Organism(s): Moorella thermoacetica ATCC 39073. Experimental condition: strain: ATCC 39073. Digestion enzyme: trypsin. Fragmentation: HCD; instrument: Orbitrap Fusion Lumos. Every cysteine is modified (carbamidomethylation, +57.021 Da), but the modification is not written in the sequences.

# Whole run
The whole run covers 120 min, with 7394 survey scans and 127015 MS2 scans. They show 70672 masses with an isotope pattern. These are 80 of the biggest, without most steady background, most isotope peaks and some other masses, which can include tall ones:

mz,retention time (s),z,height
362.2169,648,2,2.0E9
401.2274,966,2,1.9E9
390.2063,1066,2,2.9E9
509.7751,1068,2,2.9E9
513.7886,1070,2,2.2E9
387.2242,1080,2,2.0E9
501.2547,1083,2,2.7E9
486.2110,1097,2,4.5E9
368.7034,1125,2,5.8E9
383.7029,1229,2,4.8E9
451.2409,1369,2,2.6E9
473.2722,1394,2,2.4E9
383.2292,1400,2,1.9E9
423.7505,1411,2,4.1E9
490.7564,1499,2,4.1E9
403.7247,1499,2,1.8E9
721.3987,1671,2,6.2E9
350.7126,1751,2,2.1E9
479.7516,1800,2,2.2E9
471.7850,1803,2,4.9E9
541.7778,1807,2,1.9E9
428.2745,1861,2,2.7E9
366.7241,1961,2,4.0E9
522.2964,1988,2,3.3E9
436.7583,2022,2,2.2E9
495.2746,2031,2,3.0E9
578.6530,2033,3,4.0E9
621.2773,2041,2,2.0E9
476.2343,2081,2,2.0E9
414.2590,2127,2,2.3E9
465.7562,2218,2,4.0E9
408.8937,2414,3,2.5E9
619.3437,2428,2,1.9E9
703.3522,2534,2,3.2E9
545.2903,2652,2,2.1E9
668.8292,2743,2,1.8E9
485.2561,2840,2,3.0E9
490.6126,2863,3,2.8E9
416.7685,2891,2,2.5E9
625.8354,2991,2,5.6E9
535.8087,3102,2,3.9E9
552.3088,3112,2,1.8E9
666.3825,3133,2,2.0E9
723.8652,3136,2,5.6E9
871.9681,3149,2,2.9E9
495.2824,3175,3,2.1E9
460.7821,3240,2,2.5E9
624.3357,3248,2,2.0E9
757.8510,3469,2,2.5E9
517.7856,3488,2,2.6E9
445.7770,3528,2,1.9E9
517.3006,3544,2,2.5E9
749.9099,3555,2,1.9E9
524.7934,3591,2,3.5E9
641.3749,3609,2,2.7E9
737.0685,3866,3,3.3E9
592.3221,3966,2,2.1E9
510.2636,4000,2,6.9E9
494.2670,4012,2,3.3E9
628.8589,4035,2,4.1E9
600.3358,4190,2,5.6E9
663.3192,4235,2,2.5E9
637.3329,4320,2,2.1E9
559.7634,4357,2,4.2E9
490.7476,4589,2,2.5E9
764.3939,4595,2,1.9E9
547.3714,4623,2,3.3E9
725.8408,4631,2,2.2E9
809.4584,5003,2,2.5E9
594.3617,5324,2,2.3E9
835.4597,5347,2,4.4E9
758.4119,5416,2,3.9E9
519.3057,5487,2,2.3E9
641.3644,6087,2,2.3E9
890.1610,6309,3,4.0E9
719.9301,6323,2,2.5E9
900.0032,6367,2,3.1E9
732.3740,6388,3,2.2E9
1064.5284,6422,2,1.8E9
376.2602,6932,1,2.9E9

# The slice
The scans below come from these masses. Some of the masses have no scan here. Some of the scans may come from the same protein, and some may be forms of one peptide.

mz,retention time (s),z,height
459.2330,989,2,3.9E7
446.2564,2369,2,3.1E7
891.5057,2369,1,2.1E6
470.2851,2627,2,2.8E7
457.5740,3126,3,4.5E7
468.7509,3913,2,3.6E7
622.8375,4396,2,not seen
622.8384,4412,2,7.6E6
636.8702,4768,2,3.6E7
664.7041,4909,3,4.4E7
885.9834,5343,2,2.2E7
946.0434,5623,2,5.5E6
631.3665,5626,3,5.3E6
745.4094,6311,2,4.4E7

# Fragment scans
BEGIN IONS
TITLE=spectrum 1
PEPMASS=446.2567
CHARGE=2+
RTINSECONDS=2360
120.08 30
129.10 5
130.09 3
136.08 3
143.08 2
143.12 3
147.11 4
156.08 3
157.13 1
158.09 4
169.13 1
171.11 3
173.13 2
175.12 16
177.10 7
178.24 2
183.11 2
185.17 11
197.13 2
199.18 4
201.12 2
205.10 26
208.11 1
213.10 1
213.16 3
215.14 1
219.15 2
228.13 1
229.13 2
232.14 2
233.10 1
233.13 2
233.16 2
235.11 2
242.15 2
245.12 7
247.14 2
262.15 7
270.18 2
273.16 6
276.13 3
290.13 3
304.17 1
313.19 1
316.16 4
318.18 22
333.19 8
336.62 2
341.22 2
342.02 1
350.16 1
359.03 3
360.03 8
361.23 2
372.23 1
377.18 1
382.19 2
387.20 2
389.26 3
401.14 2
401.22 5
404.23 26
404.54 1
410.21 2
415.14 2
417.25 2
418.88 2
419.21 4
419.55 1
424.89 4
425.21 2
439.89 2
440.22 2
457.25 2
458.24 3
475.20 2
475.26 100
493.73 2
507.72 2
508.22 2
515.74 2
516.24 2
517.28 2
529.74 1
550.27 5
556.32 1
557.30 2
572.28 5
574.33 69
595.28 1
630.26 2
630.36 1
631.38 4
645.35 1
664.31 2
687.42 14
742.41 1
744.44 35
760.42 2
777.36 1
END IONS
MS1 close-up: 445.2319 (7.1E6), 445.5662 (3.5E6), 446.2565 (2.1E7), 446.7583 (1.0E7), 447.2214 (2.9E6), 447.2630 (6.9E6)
Call: FGLVAAASR, 99%
Identified fragments:
175.12	y1
262.15	y2
333.19	y3
404.23	y4
475.26	y5
574.33	y6
687.42	y7
744.44	y8
205.10	b2
318.18	b3
417.25	b4
630.36	b7
158.09	y1-NH3
245.12	y2-NH3
316.16	y3-NH3
387.20	y4-NH3
457.25	y5-H2O
458.24	y5-NH3
229.13	y5-H2O^2
556.32	y6-H2O
557.30	y6-NH3
177.10	a2
143.08	int(AA)
143.12	int(GL-CO)
171.11	int(GL)
185.17	int(LV-CO)
213.16	int(LV)
242.15	int(VAA)
270.18	int(GLV)
313.19	int(VAAA)
341.22	int(GLVA)
120.08	imm F

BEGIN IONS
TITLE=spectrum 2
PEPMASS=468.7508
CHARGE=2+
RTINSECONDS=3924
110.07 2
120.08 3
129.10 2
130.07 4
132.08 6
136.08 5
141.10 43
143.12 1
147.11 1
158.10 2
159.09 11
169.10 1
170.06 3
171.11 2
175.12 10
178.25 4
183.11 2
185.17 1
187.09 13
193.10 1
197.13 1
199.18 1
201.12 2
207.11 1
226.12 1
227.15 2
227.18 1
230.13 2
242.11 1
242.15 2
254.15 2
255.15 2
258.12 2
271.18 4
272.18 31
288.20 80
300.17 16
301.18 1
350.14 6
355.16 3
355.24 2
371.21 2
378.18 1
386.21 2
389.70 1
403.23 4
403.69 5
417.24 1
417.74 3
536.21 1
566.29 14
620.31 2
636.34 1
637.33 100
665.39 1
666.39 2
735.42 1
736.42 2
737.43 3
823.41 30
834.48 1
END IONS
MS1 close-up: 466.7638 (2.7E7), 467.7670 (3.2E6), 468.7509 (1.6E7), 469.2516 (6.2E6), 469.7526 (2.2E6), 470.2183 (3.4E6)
Call: LWAYDIR, 50%; IWAYDIR, 50%
Mass alone cannot separate the I and L versions.
Identified fragments, assuming the first:
175.12	y1
288.20	y2
403.23	y3
566.29	y4
637.33	y5
823.41	y6
300.17	b2
371.21	b3
271.18	y2-NH3
386.21	y3-NH3
620.31	y5-NH3
403.69	y6-NH3^2
272.18	a2
230.13	int(WA-CO)
258.12	int(WA)
350.14	int(AYD)
536.21	int(WAYD)
136.08	imm Y
159.09	imm W

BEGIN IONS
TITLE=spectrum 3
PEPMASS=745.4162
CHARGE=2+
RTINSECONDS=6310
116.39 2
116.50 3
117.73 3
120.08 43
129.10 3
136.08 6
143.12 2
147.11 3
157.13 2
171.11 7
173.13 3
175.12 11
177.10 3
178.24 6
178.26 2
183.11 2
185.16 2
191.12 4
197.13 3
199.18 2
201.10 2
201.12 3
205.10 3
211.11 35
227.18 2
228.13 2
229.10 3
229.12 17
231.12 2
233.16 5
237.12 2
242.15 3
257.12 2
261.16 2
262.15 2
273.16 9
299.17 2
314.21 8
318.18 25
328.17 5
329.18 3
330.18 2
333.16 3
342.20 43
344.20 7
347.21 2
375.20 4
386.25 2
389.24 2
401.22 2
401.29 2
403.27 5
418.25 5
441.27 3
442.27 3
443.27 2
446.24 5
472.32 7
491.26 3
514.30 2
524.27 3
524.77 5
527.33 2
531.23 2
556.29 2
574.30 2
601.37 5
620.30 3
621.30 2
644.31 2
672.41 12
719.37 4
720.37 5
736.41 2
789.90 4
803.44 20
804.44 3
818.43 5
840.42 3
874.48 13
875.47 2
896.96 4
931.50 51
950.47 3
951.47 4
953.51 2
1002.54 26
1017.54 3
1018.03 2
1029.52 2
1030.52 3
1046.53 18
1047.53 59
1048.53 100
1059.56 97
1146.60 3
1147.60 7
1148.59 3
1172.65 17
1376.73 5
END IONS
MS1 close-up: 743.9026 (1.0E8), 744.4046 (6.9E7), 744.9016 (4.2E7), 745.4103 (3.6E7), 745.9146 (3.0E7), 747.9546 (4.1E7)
Call: IGFLGAGAMAEALIR, 99%
Identified fragments:
175.12	y1
401.29	y3
472.32	y4
601.37	y5
672.41	y6
803.44	y7
874.48	y8
931.50	y9
1002.54	y10
1059.56	y11
1172.65	y12
1376.73	y14
171.11	b2
318.18	b3
143.12	a2
736.41	precursor-H2O^2
177.10	int(GF-CO)
199.18	int(LI-CO)
205.10	int(GF)
227.18	int(LI)
233.16	int(FL-CO)
242.15	int(LGA)
257.12	int(GAGA)
261.16	int(FL)
299.17	int(LGAG)
375.20	int(GFLG)
120.08	imm F

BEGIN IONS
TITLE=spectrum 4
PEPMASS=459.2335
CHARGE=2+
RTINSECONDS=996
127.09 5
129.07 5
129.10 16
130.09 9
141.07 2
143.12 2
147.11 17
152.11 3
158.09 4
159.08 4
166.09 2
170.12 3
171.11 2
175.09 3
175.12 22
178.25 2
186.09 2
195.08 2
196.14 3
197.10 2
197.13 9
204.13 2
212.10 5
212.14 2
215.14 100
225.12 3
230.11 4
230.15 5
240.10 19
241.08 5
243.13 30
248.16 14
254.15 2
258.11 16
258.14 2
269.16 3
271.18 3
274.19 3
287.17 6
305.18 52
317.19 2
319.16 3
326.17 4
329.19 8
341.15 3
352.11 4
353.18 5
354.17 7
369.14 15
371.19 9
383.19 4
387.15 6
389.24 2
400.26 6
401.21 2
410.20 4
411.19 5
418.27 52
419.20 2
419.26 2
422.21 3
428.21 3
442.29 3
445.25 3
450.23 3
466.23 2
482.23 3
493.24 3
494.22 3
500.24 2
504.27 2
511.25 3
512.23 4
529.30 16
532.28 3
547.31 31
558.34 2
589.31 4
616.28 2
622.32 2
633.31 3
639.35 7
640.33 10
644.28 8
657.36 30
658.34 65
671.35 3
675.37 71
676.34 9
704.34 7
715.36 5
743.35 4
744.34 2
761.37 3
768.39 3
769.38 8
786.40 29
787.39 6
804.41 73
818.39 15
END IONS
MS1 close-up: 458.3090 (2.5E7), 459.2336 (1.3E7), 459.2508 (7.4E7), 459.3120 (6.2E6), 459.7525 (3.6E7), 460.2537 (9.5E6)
Call: VGQEDLEK, 90%
Identified fragments:
147.11	y1
389.24	y3
504.27	y4
633.31	y5
761.37	y6
818.39	y7
130.09	y1-NH3
258.14	y2-H2O
616.28	y5-NH3
744.34	y6-NH3
129.10	a2
450.23	precursor-H2O^2
Probable second peptide in the scan: LEQELGTK (2+, m/z 459.25): b2 243.13, y2 248.16, y3 305.18, b3 371.19, y4 418.27, b4 500.24, y5 547.31, y6 675.37, y7 804.41

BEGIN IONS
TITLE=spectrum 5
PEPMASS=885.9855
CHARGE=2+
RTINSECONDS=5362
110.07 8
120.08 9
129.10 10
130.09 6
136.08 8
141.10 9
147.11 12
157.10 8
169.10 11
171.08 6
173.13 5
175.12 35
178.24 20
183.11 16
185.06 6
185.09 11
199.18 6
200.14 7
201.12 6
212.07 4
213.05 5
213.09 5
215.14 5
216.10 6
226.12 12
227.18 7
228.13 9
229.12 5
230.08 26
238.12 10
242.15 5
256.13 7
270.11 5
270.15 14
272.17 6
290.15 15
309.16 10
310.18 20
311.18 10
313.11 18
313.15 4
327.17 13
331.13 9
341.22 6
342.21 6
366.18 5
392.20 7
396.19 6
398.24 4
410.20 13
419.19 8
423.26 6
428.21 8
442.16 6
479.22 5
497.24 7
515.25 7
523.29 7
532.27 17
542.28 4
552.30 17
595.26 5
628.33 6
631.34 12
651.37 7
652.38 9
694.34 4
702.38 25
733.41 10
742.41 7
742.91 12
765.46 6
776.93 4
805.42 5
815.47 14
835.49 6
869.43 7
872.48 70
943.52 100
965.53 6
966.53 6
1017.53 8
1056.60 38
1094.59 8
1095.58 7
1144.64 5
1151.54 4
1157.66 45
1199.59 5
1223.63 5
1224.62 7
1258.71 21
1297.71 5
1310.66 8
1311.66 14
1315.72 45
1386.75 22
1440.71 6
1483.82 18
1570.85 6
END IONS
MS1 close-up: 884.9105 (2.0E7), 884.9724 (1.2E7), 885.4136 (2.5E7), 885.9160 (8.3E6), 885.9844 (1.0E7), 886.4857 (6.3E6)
Call: VTSPAGTTIAGLAVLEDR, 99%
Identified fragments:
175.12	y1
290.15	y2
419.19	y3
532.27	y4
631.34	y5
702.38	y6
815.47	y7
872.48	y8
943.52	y9
1056.60	y10
1157.66	y11
1258.71	y12
1315.72	y13
1386.75	y14
1483.82	y15
742.41	y15^2
1570.85	y16
201.12	b2
515.25	y4-NH3
1297.71	y13-H2O
733.41	y15-H2O^2
776.93	y16-H2O^2
183.11	b2-H2O
270.15	b3-H2O
173.13	a2
141.10	int(PA-CO)
157.10	int(SP-CO)
169.10	int(PA)
185.09	int(SP)
215.14	int(TI)
226.12	int(PAG)
238.12	int(SPA-H2O)
242.15	int(IAG)
256.13	int(SPA)
313.15	int(SPAG)
327.17	int(PAGT)
341.22	int(GLAV)
428.21	int(PAGTT)
742.91	y15^2 M+1
Probable second peptide in the scan: DNTESEEEALVEIYK (2+, m/z 884.91): y1 147.11, b2 230.08, y2 310.18, b3 331.13, y3 423.26, y4 552.30, y5 651.37, y7 835.49

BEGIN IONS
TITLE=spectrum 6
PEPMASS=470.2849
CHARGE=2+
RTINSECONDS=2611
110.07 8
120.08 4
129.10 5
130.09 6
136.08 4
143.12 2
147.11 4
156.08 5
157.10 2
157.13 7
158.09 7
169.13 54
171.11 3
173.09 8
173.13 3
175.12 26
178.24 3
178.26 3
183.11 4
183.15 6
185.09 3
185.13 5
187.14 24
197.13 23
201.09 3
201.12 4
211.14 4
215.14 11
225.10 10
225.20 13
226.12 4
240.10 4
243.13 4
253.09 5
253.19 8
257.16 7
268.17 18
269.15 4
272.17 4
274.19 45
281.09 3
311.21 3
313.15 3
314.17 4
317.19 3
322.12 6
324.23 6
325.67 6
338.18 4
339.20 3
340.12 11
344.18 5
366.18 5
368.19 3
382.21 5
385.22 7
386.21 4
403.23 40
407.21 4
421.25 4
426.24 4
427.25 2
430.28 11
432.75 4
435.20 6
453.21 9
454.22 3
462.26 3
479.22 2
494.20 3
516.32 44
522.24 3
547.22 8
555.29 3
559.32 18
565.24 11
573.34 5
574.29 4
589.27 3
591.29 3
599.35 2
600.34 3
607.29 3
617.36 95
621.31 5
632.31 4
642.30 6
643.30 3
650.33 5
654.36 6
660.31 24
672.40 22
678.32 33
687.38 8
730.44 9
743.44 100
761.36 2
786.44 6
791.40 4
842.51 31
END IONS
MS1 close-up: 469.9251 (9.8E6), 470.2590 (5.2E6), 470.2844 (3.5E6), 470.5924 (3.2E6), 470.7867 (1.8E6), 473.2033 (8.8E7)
Call: PVALELAAR, 99%
Identified fragments:
175.12	y1
317.19	y3
430.28	y4
559.32	y5
672.40	y6
743.44	y7
842.51	y8
197.13	b2
268.17	b3
158.09	y1-NH3
169.13	a2
314.17	int(ALE)
427.25	int(ALEL)

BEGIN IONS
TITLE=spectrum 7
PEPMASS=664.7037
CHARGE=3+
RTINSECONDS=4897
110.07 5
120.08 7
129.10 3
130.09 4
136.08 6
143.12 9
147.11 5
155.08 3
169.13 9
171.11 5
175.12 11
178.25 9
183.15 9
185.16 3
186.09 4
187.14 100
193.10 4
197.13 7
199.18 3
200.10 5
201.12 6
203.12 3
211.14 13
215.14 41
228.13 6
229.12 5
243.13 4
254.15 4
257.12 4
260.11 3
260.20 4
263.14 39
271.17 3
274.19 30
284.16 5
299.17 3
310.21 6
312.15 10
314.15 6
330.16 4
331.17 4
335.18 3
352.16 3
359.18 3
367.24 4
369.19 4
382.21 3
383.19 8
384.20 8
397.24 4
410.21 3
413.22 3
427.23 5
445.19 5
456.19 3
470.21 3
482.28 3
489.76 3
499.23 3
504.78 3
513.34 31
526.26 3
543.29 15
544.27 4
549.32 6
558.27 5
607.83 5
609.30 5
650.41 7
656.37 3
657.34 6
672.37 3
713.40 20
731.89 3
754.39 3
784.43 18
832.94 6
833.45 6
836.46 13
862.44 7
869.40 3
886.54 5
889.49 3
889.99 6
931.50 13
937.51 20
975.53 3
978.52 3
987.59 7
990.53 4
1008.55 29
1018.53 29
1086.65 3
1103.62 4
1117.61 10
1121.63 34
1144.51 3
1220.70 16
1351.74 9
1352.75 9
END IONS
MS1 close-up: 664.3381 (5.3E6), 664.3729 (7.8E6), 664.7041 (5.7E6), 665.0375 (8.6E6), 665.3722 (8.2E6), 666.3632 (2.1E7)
Call: TLLGGAQMVLATGEHPGVLK, 99%
Identified fragments:
147.11	y1
260.20	y2
513.34	y5
836.46	y8
937.51	y9
1008.55	y10
504.78	y10^2
1121.63	y11
1220.70	y12
1351.74	y13
832.94	y17^2
889.49	y18^2
215.14	b2
129.10	y1-H2O
130.09	y1-NH3
990.53	y10-H2O
1103.62	y11-H2O
731.89	y14-NH3^2
197.13	b2-H2O
310.21	b3-H2O
367.24	b4-H2O
754.39	b8-H2O
187.14	a2
143.12	int(LG-CO)
155.08	int(PG)
171.11	int(LG)
186.09	int(GGA)
200.10	int(AQ)
228.13	int(LGG)
254.15	int(PGV)
257.12	int(GAQ)
260.11	int(QM)
299.17	int(LGGA)
314.15	int(GGAQ)
359.18	int(QMV)
110.07	imm H
833.45	y17^2 M+1
889.99	y18^2 M+1
1352.75	y13 M+1

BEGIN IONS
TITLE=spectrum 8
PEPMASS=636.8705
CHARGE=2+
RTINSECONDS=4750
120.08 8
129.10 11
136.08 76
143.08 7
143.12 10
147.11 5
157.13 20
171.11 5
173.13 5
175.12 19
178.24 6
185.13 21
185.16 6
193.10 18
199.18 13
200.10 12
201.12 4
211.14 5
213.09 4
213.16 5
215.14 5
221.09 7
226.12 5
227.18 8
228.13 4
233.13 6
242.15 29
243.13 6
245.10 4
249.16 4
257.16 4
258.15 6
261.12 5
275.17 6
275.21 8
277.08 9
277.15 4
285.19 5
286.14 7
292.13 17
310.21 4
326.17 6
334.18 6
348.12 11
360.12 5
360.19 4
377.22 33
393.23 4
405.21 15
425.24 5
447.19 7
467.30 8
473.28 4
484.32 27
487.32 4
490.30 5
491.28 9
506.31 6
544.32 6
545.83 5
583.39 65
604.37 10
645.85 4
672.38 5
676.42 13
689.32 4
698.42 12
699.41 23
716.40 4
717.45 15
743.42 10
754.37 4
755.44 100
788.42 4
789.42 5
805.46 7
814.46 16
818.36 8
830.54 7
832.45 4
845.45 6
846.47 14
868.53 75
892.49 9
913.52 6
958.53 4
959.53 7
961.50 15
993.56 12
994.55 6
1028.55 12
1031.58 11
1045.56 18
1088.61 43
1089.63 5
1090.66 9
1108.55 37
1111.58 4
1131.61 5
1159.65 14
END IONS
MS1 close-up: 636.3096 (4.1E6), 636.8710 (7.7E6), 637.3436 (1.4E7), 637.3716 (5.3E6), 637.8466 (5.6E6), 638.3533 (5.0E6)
Call: LAGYLGDVPLVR, 99%
Identified fragments:
175.12	y1
484.32	y4
583.39	y5
698.42	y6
755.44	y7
868.53	y8
1031.58	y9
1088.61	y10
1159.65	y11
185.13	b2
242.15	b3
405.21	b4
257.16	y2-NH3
467.30	y4-NH3
157.13	a2
377.22	a4
143.12	int(LG-CO)
171.11	int(LG)
185.16	int(LV-CO)
193.10	int(GY-CO)
211.14	int(PL)
213.16	int(LV)
221.09	int(GY)
249.16	int(YL-CO)
277.15	int(YL)
286.14	int(LGD)
292.13	int(AGY)
310.21	int(VPL)
334.18	int(GYL)
425.24	int(DVPL)
136.08	imm Y
Probable second peptide in the scan: M[Oxidation]EAVLEEPYILITDKK (3+, m/z 636.67): y1 147.11, y2 275.21, b2 277.08, b3 348.12, b4 447.19, y4 491.28, y5 604.37, b6 689.32, y6 717.45, b7 818.36, y9 1090.66

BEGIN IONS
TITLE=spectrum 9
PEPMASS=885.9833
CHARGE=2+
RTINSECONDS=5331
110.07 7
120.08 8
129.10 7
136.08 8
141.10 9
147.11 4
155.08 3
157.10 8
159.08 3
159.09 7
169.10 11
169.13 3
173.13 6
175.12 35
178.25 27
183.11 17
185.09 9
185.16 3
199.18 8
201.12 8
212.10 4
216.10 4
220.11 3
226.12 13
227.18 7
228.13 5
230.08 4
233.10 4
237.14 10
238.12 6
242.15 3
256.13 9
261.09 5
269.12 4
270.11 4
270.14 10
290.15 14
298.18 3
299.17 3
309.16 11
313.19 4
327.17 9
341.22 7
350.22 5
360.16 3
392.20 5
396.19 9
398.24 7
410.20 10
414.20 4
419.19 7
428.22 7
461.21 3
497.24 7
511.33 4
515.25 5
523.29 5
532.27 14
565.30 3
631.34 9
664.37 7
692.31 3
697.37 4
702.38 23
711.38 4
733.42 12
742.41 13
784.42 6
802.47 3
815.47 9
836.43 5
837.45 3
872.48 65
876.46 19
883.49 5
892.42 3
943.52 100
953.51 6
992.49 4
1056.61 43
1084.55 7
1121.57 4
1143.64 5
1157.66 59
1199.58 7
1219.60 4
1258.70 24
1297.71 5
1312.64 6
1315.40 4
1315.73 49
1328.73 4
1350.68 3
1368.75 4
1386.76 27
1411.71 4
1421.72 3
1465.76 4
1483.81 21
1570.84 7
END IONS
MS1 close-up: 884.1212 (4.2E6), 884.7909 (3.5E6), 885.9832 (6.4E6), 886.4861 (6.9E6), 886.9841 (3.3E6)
The same precursor as scan 5. Shared peaks include scan 5's y10, y11, y12, y13, y14, y15, y15^2 and y16.
Call: VTSPAGTTIAGLAVLEDR, 99%
Identified fragments:
175.12	y1
290.15	y2
419.19	y3
532.27	y4
631.34	y5
702.38	y6
815.47	y7
872.48	y8
943.52	y9
1056.61	y10
1157.66	y11
1258.70	y12
1315.73	y13
1386.76	y14
1483.81	y15
742.41	y15^2
1570.84	y16
201.12	b2
515.25	y4-NH3
1297.71	y13-H2O
1368.75	y14-H2O
733.42	y15-H2O^2
183.11	b2-H2O
270.14	b3-H2O
173.13	a2
141.10	int(PA-CO)
157.10	int(SP-CO)
159.08	int(GT)
169.10	int(PA)
185.09	int(SP)
226.12	int(PAG)
238.12	int(SPA-H2O)
242.15	int(IAG)
256.13	int(SPA)
313.19	int(AGLA)
327.17	int(PAGT)
341.22	int(GLAV)
428.22	int(PAGTT)

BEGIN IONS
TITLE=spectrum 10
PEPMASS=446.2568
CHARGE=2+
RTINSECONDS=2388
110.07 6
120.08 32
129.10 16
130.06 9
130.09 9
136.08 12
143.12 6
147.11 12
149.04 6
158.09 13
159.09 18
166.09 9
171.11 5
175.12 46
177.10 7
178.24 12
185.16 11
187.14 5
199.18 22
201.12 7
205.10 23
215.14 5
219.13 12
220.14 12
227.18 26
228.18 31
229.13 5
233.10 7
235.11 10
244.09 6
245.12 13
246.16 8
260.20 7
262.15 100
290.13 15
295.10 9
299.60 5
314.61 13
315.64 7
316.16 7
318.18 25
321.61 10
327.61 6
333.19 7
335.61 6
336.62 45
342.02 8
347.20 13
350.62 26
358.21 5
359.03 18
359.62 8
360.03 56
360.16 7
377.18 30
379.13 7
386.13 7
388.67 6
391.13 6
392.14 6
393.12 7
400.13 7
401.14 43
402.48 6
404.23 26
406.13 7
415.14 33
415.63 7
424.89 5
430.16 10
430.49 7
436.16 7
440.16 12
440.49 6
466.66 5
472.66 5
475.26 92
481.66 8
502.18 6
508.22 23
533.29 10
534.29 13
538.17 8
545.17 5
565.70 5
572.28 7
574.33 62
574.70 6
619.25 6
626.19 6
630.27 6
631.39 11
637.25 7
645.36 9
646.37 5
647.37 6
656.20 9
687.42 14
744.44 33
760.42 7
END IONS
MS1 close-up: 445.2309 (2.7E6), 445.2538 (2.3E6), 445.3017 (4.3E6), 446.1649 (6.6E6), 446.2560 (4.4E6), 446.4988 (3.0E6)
The same precursor as scan 1 and at about the same time. The peaks in common include scan 1's y1, y2, y3, y4, y5, y6, y7 and y8.
Call: FGLVAAASR, 99%
Identified fragments:
175.12	y1
262.15	y2
333.19	y3
404.23	y4
475.26	y5
574.33	y6
687.42	y7
744.44	y8
205.10	b2
318.18	b3
158.09	y1-NH3
245.12	y2-NH3
316.16	y3-NH3
229.13	y5-H2O^2
177.10	a2
120.08	imm F

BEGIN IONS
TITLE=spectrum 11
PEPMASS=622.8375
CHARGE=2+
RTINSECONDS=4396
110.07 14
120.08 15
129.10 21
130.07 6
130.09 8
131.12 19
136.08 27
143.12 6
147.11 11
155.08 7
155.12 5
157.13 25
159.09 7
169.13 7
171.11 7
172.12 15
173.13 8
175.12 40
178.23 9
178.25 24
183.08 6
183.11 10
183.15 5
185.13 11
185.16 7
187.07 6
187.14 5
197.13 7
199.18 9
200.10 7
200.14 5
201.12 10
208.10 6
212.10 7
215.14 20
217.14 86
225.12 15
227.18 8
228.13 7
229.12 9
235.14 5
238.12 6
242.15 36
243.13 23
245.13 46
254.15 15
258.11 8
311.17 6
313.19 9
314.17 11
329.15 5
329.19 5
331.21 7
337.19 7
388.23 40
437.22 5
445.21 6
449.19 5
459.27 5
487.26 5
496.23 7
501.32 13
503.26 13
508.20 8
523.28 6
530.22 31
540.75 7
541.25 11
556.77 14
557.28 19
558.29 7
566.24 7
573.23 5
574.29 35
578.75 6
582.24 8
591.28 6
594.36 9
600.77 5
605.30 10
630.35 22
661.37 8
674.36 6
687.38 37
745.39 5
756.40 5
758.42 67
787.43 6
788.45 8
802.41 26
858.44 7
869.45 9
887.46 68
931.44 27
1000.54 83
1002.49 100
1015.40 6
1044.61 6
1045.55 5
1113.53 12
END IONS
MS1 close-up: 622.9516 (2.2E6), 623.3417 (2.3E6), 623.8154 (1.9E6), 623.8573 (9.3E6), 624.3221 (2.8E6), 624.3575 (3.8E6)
Call: MIIEALADGGVR, 99%
Identified fragments:
175.12	y1
331.21	y3
388.23	y4
503.26	y5
574.29	y6
687.38	y7
758.42	y8
887.46	y9
1000.54	y10
245.13	b2
487.26	b4
558.29	b5
869.45	y9-H2O
217.14	a2
459.27	a4
314.17	int(IEA)
329.15	int(DGGV)

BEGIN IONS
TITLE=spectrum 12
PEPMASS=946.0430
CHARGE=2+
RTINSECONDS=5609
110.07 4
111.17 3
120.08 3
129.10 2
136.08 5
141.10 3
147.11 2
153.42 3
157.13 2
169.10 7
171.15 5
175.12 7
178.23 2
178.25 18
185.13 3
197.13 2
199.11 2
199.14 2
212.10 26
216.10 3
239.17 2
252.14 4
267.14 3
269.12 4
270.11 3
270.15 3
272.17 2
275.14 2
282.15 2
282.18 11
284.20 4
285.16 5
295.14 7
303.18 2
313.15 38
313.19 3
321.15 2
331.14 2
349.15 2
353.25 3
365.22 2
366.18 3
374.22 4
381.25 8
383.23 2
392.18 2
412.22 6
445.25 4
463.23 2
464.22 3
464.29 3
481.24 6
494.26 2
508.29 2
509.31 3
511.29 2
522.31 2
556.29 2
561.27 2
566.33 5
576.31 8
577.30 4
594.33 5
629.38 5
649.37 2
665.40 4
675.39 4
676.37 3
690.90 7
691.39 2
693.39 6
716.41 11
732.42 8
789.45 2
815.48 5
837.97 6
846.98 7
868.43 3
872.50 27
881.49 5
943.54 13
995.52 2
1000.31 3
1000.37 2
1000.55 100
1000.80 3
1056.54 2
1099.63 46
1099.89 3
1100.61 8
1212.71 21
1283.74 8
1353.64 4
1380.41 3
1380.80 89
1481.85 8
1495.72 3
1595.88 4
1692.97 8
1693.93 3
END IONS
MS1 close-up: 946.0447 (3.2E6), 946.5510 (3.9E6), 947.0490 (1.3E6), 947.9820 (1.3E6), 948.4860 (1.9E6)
Call: VVPNTPALVGAGVSALAAGAR, 99%
Identified fragments:
175.12	y1
303.18	y3
374.22	y4
445.25	y5
629.38	y7
716.41	y8
815.48	y9
872.50	y10
943.54	y11
1000.55	y12
1099.63	y13
1212.71	y14
1283.74	y15
1380.80	y16
690.90	y16^2
1481.85	y17
1595.88	y18
1692.97	y19
846.98	y19^2
199.14	b2
511.29	b5
732.42	y17-H2O^2
789.45	y18-H2O^2
837.97	y19-H2O^2
494.26	b5-NH3
171.15	a2
141.10	int(PA-CO)
157.13	int(AL-CO)
169.10	int(PA)
185.13	int(AL)
197.13	int(VP)
199.11	int(TP)
212.10	int(PN)
216.10	int(NT)
252.14	int(TPA-H2O)
270.15	int(TPA)
282.18	int(PAL)
284.20	int(ALV)
285.16	int(VGAG)
295.14	int(PNT-H2O)
313.15	int(PNT)
313.19	int(LAAG)
381.25	int(PALV)
383.23	int(TPAL)
412.22	int(VPNT)
481.24	int(PNTPA)
509.31	int(PALVGA)
594.33	int(PNTPAL)

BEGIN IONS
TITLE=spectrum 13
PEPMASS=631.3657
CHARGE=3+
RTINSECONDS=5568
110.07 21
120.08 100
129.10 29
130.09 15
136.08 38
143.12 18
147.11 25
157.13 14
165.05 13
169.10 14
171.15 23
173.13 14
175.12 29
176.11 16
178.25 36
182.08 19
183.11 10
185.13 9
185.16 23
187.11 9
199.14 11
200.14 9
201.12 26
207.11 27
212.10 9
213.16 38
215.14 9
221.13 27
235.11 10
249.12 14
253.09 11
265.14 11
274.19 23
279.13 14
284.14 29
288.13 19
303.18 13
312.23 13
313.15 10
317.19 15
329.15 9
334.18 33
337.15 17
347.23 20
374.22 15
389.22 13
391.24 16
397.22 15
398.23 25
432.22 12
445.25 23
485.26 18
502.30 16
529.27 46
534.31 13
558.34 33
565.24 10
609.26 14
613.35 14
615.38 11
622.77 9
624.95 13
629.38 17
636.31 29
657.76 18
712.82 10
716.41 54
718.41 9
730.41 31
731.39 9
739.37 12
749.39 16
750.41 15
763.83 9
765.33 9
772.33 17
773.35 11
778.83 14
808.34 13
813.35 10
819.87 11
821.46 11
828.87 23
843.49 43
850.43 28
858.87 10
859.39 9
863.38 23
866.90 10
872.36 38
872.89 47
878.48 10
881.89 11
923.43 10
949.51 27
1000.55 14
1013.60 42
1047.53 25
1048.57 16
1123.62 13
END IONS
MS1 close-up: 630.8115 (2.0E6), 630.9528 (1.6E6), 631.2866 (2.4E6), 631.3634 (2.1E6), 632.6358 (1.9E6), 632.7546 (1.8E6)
Call: VVPNTPALVGAGVSALAAGAR at M+1, 90%
Identified fragments:
175.12	y1
303.18	y3
374.22	y4
445.25	y5
558.34	y6
629.38	y7
716.41	y8
1000.55	y12
199.14	b2
171.15	a2

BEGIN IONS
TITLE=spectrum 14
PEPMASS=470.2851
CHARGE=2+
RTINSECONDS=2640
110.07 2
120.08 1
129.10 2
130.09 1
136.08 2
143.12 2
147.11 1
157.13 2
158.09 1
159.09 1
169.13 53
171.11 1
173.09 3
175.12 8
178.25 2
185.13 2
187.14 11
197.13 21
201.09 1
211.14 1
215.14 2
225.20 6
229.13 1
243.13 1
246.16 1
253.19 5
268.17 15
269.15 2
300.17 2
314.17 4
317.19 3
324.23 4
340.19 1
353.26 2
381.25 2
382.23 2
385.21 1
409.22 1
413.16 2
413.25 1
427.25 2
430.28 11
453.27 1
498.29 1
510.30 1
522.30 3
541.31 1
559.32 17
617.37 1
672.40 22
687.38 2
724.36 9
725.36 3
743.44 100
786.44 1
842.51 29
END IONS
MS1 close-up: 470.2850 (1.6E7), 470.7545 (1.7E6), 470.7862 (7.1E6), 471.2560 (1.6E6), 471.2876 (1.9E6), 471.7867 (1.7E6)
Same precursor as scan 6 and at about the same time. Shared peaks include that scan's b3, y1, y3, y4, y5, y6, y7 and y8.
Call: PVALELAAR, 99%
Identified fragments:
175.12	y1
246.16	y2
317.19	y3
430.28	y4
559.32	y5
672.40	y6
743.44	y7
842.51	y8
197.13	b2
268.17	b3
381.25	b4
158.09	y1-NH3
229.13	y2-NH3
300.17	y3-NH3
541.31	y5-H2O
169.13	a2
353.26	a4
143.12	int(VA-CO)
157.13	int(AL-CO)
171.11	int(VA)
185.13	int(AL)
215.14	int(LE-CO)
243.13	int(LE)
314.17	int(ALE)
385.21	int(ELAA)
427.25	int(ALEL)

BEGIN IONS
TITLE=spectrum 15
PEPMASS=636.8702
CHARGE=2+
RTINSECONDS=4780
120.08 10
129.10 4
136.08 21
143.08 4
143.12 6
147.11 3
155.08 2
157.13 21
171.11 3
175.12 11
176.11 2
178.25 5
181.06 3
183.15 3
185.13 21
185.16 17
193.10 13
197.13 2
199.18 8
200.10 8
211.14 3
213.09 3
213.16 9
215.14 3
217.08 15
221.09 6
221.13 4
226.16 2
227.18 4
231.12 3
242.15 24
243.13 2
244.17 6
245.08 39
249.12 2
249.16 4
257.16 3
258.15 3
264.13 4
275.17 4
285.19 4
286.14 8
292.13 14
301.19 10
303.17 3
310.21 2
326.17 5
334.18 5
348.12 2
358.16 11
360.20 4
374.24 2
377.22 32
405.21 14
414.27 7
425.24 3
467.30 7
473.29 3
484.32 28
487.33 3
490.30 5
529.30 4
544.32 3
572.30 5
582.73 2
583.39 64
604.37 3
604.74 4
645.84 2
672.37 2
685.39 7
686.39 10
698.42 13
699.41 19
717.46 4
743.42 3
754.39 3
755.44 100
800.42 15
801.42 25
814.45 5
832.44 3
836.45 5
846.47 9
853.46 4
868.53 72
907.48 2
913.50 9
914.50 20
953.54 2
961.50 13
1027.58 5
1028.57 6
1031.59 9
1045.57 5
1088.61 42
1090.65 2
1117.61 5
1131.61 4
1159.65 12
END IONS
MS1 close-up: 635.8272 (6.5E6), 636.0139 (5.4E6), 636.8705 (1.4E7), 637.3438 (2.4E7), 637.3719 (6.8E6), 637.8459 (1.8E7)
The same precursor as scan 8. Shared peaks include that scan's y4, y5, y6, y7, y8, y9, y10 and y11.
Call: LAGYLGDVPLVR, 99%
Identified fragments:
175.12	y1
484.32	y4
583.39	y5
698.42	y6
755.44	y7
868.53	y8
1031.59	y9
1088.61	y10
1159.65	y11
185.13	b2
242.15	b3
405.21	b4
257.16	y2-NH3
467.30	y4-NH3
157.13	a2
377.22	a4
143.12	int(LG-CO)
171.11	int(LG)
183.15	int(PL-CO)
185.16	int(LV-CO)
193.10	int(GY-CO)
197.13	int(VP)
211.14	int(PL)
213.16	int(LV)
221.09	int(GY)
286.14	int(LGD)
292.13	int(AGY)
310.21	int(VPL)
334.18	int(GYL)
136.08	imm Y
Probable second peptide in the scan: DELLDGVDLGPK (2+, m/z 635.83): y1 147.11, y2 244.17, b2 245.08, y3 301.19, b3 358.16, y4 414.27, y5 529.30, y7 685.39, y8 800.42, y9 913.50

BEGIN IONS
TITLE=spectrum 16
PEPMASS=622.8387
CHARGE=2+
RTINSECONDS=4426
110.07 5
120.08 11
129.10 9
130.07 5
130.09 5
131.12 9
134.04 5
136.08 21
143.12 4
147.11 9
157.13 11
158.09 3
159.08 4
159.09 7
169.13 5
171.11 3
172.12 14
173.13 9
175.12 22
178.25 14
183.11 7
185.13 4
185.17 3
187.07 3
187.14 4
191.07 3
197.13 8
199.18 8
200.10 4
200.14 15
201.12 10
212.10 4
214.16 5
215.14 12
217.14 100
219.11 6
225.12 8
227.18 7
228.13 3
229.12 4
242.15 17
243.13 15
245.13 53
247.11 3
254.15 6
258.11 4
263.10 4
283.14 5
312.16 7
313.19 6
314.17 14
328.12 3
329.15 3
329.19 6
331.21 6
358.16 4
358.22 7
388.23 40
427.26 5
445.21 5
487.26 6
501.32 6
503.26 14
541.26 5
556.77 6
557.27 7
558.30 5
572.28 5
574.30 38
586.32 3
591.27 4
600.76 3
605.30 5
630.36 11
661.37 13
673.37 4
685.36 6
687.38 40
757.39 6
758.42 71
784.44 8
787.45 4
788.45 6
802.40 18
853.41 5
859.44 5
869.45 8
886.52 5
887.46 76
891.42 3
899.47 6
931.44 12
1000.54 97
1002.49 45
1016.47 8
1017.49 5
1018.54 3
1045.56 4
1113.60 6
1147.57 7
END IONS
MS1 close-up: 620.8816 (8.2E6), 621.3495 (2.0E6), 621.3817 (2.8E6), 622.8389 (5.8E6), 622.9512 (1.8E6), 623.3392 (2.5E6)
Same precursor as scan 11 and at about the same time. The peaks in common include scan 11's y3, y4, y5, y6, y7, y8, y9 and y10.
Call: MIIEALADGGVR, 99%
Identified fragments:
175.12	y1
331.21	y3
388.23	y4
503.26	y5
574.30	y6
687.38	y7
758.42	y8
887.46	y9
1000.54	y10
245.13	b2
358.22	b3
487.26	b4
558.30	b5
158.09	y1-NH3
557.27	y6-NH3
869.45	y9-H2O
217.14	a2
157.13	int(AL-CO)
159.08	int(AD-CO)
185.13	int(AL)
187.07	int(AD)
199.18	int(II-CO)
215.14	int(IE-CO)
225.12	int(IE-H2O)
227.18	int(II)
243.13	int(IE)
314.17	int(IEA)
329.15	int(DGGV)
427.26	int(IIEA)

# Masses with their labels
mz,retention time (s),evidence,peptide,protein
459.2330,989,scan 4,VGQEDLEK,proC
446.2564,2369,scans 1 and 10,FGLVAAASR,proC
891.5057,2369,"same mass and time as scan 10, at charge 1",FGLVAAASR,proC
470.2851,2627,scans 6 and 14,PVALELAAR,proC
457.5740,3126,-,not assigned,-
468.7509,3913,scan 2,LWAYDIR (I or L uncertain),proC
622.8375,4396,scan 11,MIIEALADGGVR,proC
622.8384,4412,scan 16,MIIEALADGGVR,proC
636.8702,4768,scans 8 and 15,LAGYLGDVPLVR,proC
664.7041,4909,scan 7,TLLGGAQMVLATGEHPGVLK,proC
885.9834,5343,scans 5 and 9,VTSPAGTTIAGLAVLEDR,proC
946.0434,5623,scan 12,VVPNTPALVGAGVSALAAGAR,proC
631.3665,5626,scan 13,VVPNTPALVGAGVSALAAGAR at M+1,proC
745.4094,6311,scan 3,IGFLGAGAMAEALIR,proC

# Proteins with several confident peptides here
- Scans 1, 2, 3, 4, 5, 6, 7, 8, 9, 10, 11, 12, 13, 14, 15 and 16: 10 peptides of Pyrroline-5-carboxylate reductase (proC, Q2RK62). These scans cover residues 5-19, 32-38, 49-57, 103-143, 178-189, 195-223 and 226-243 of its 264 residues.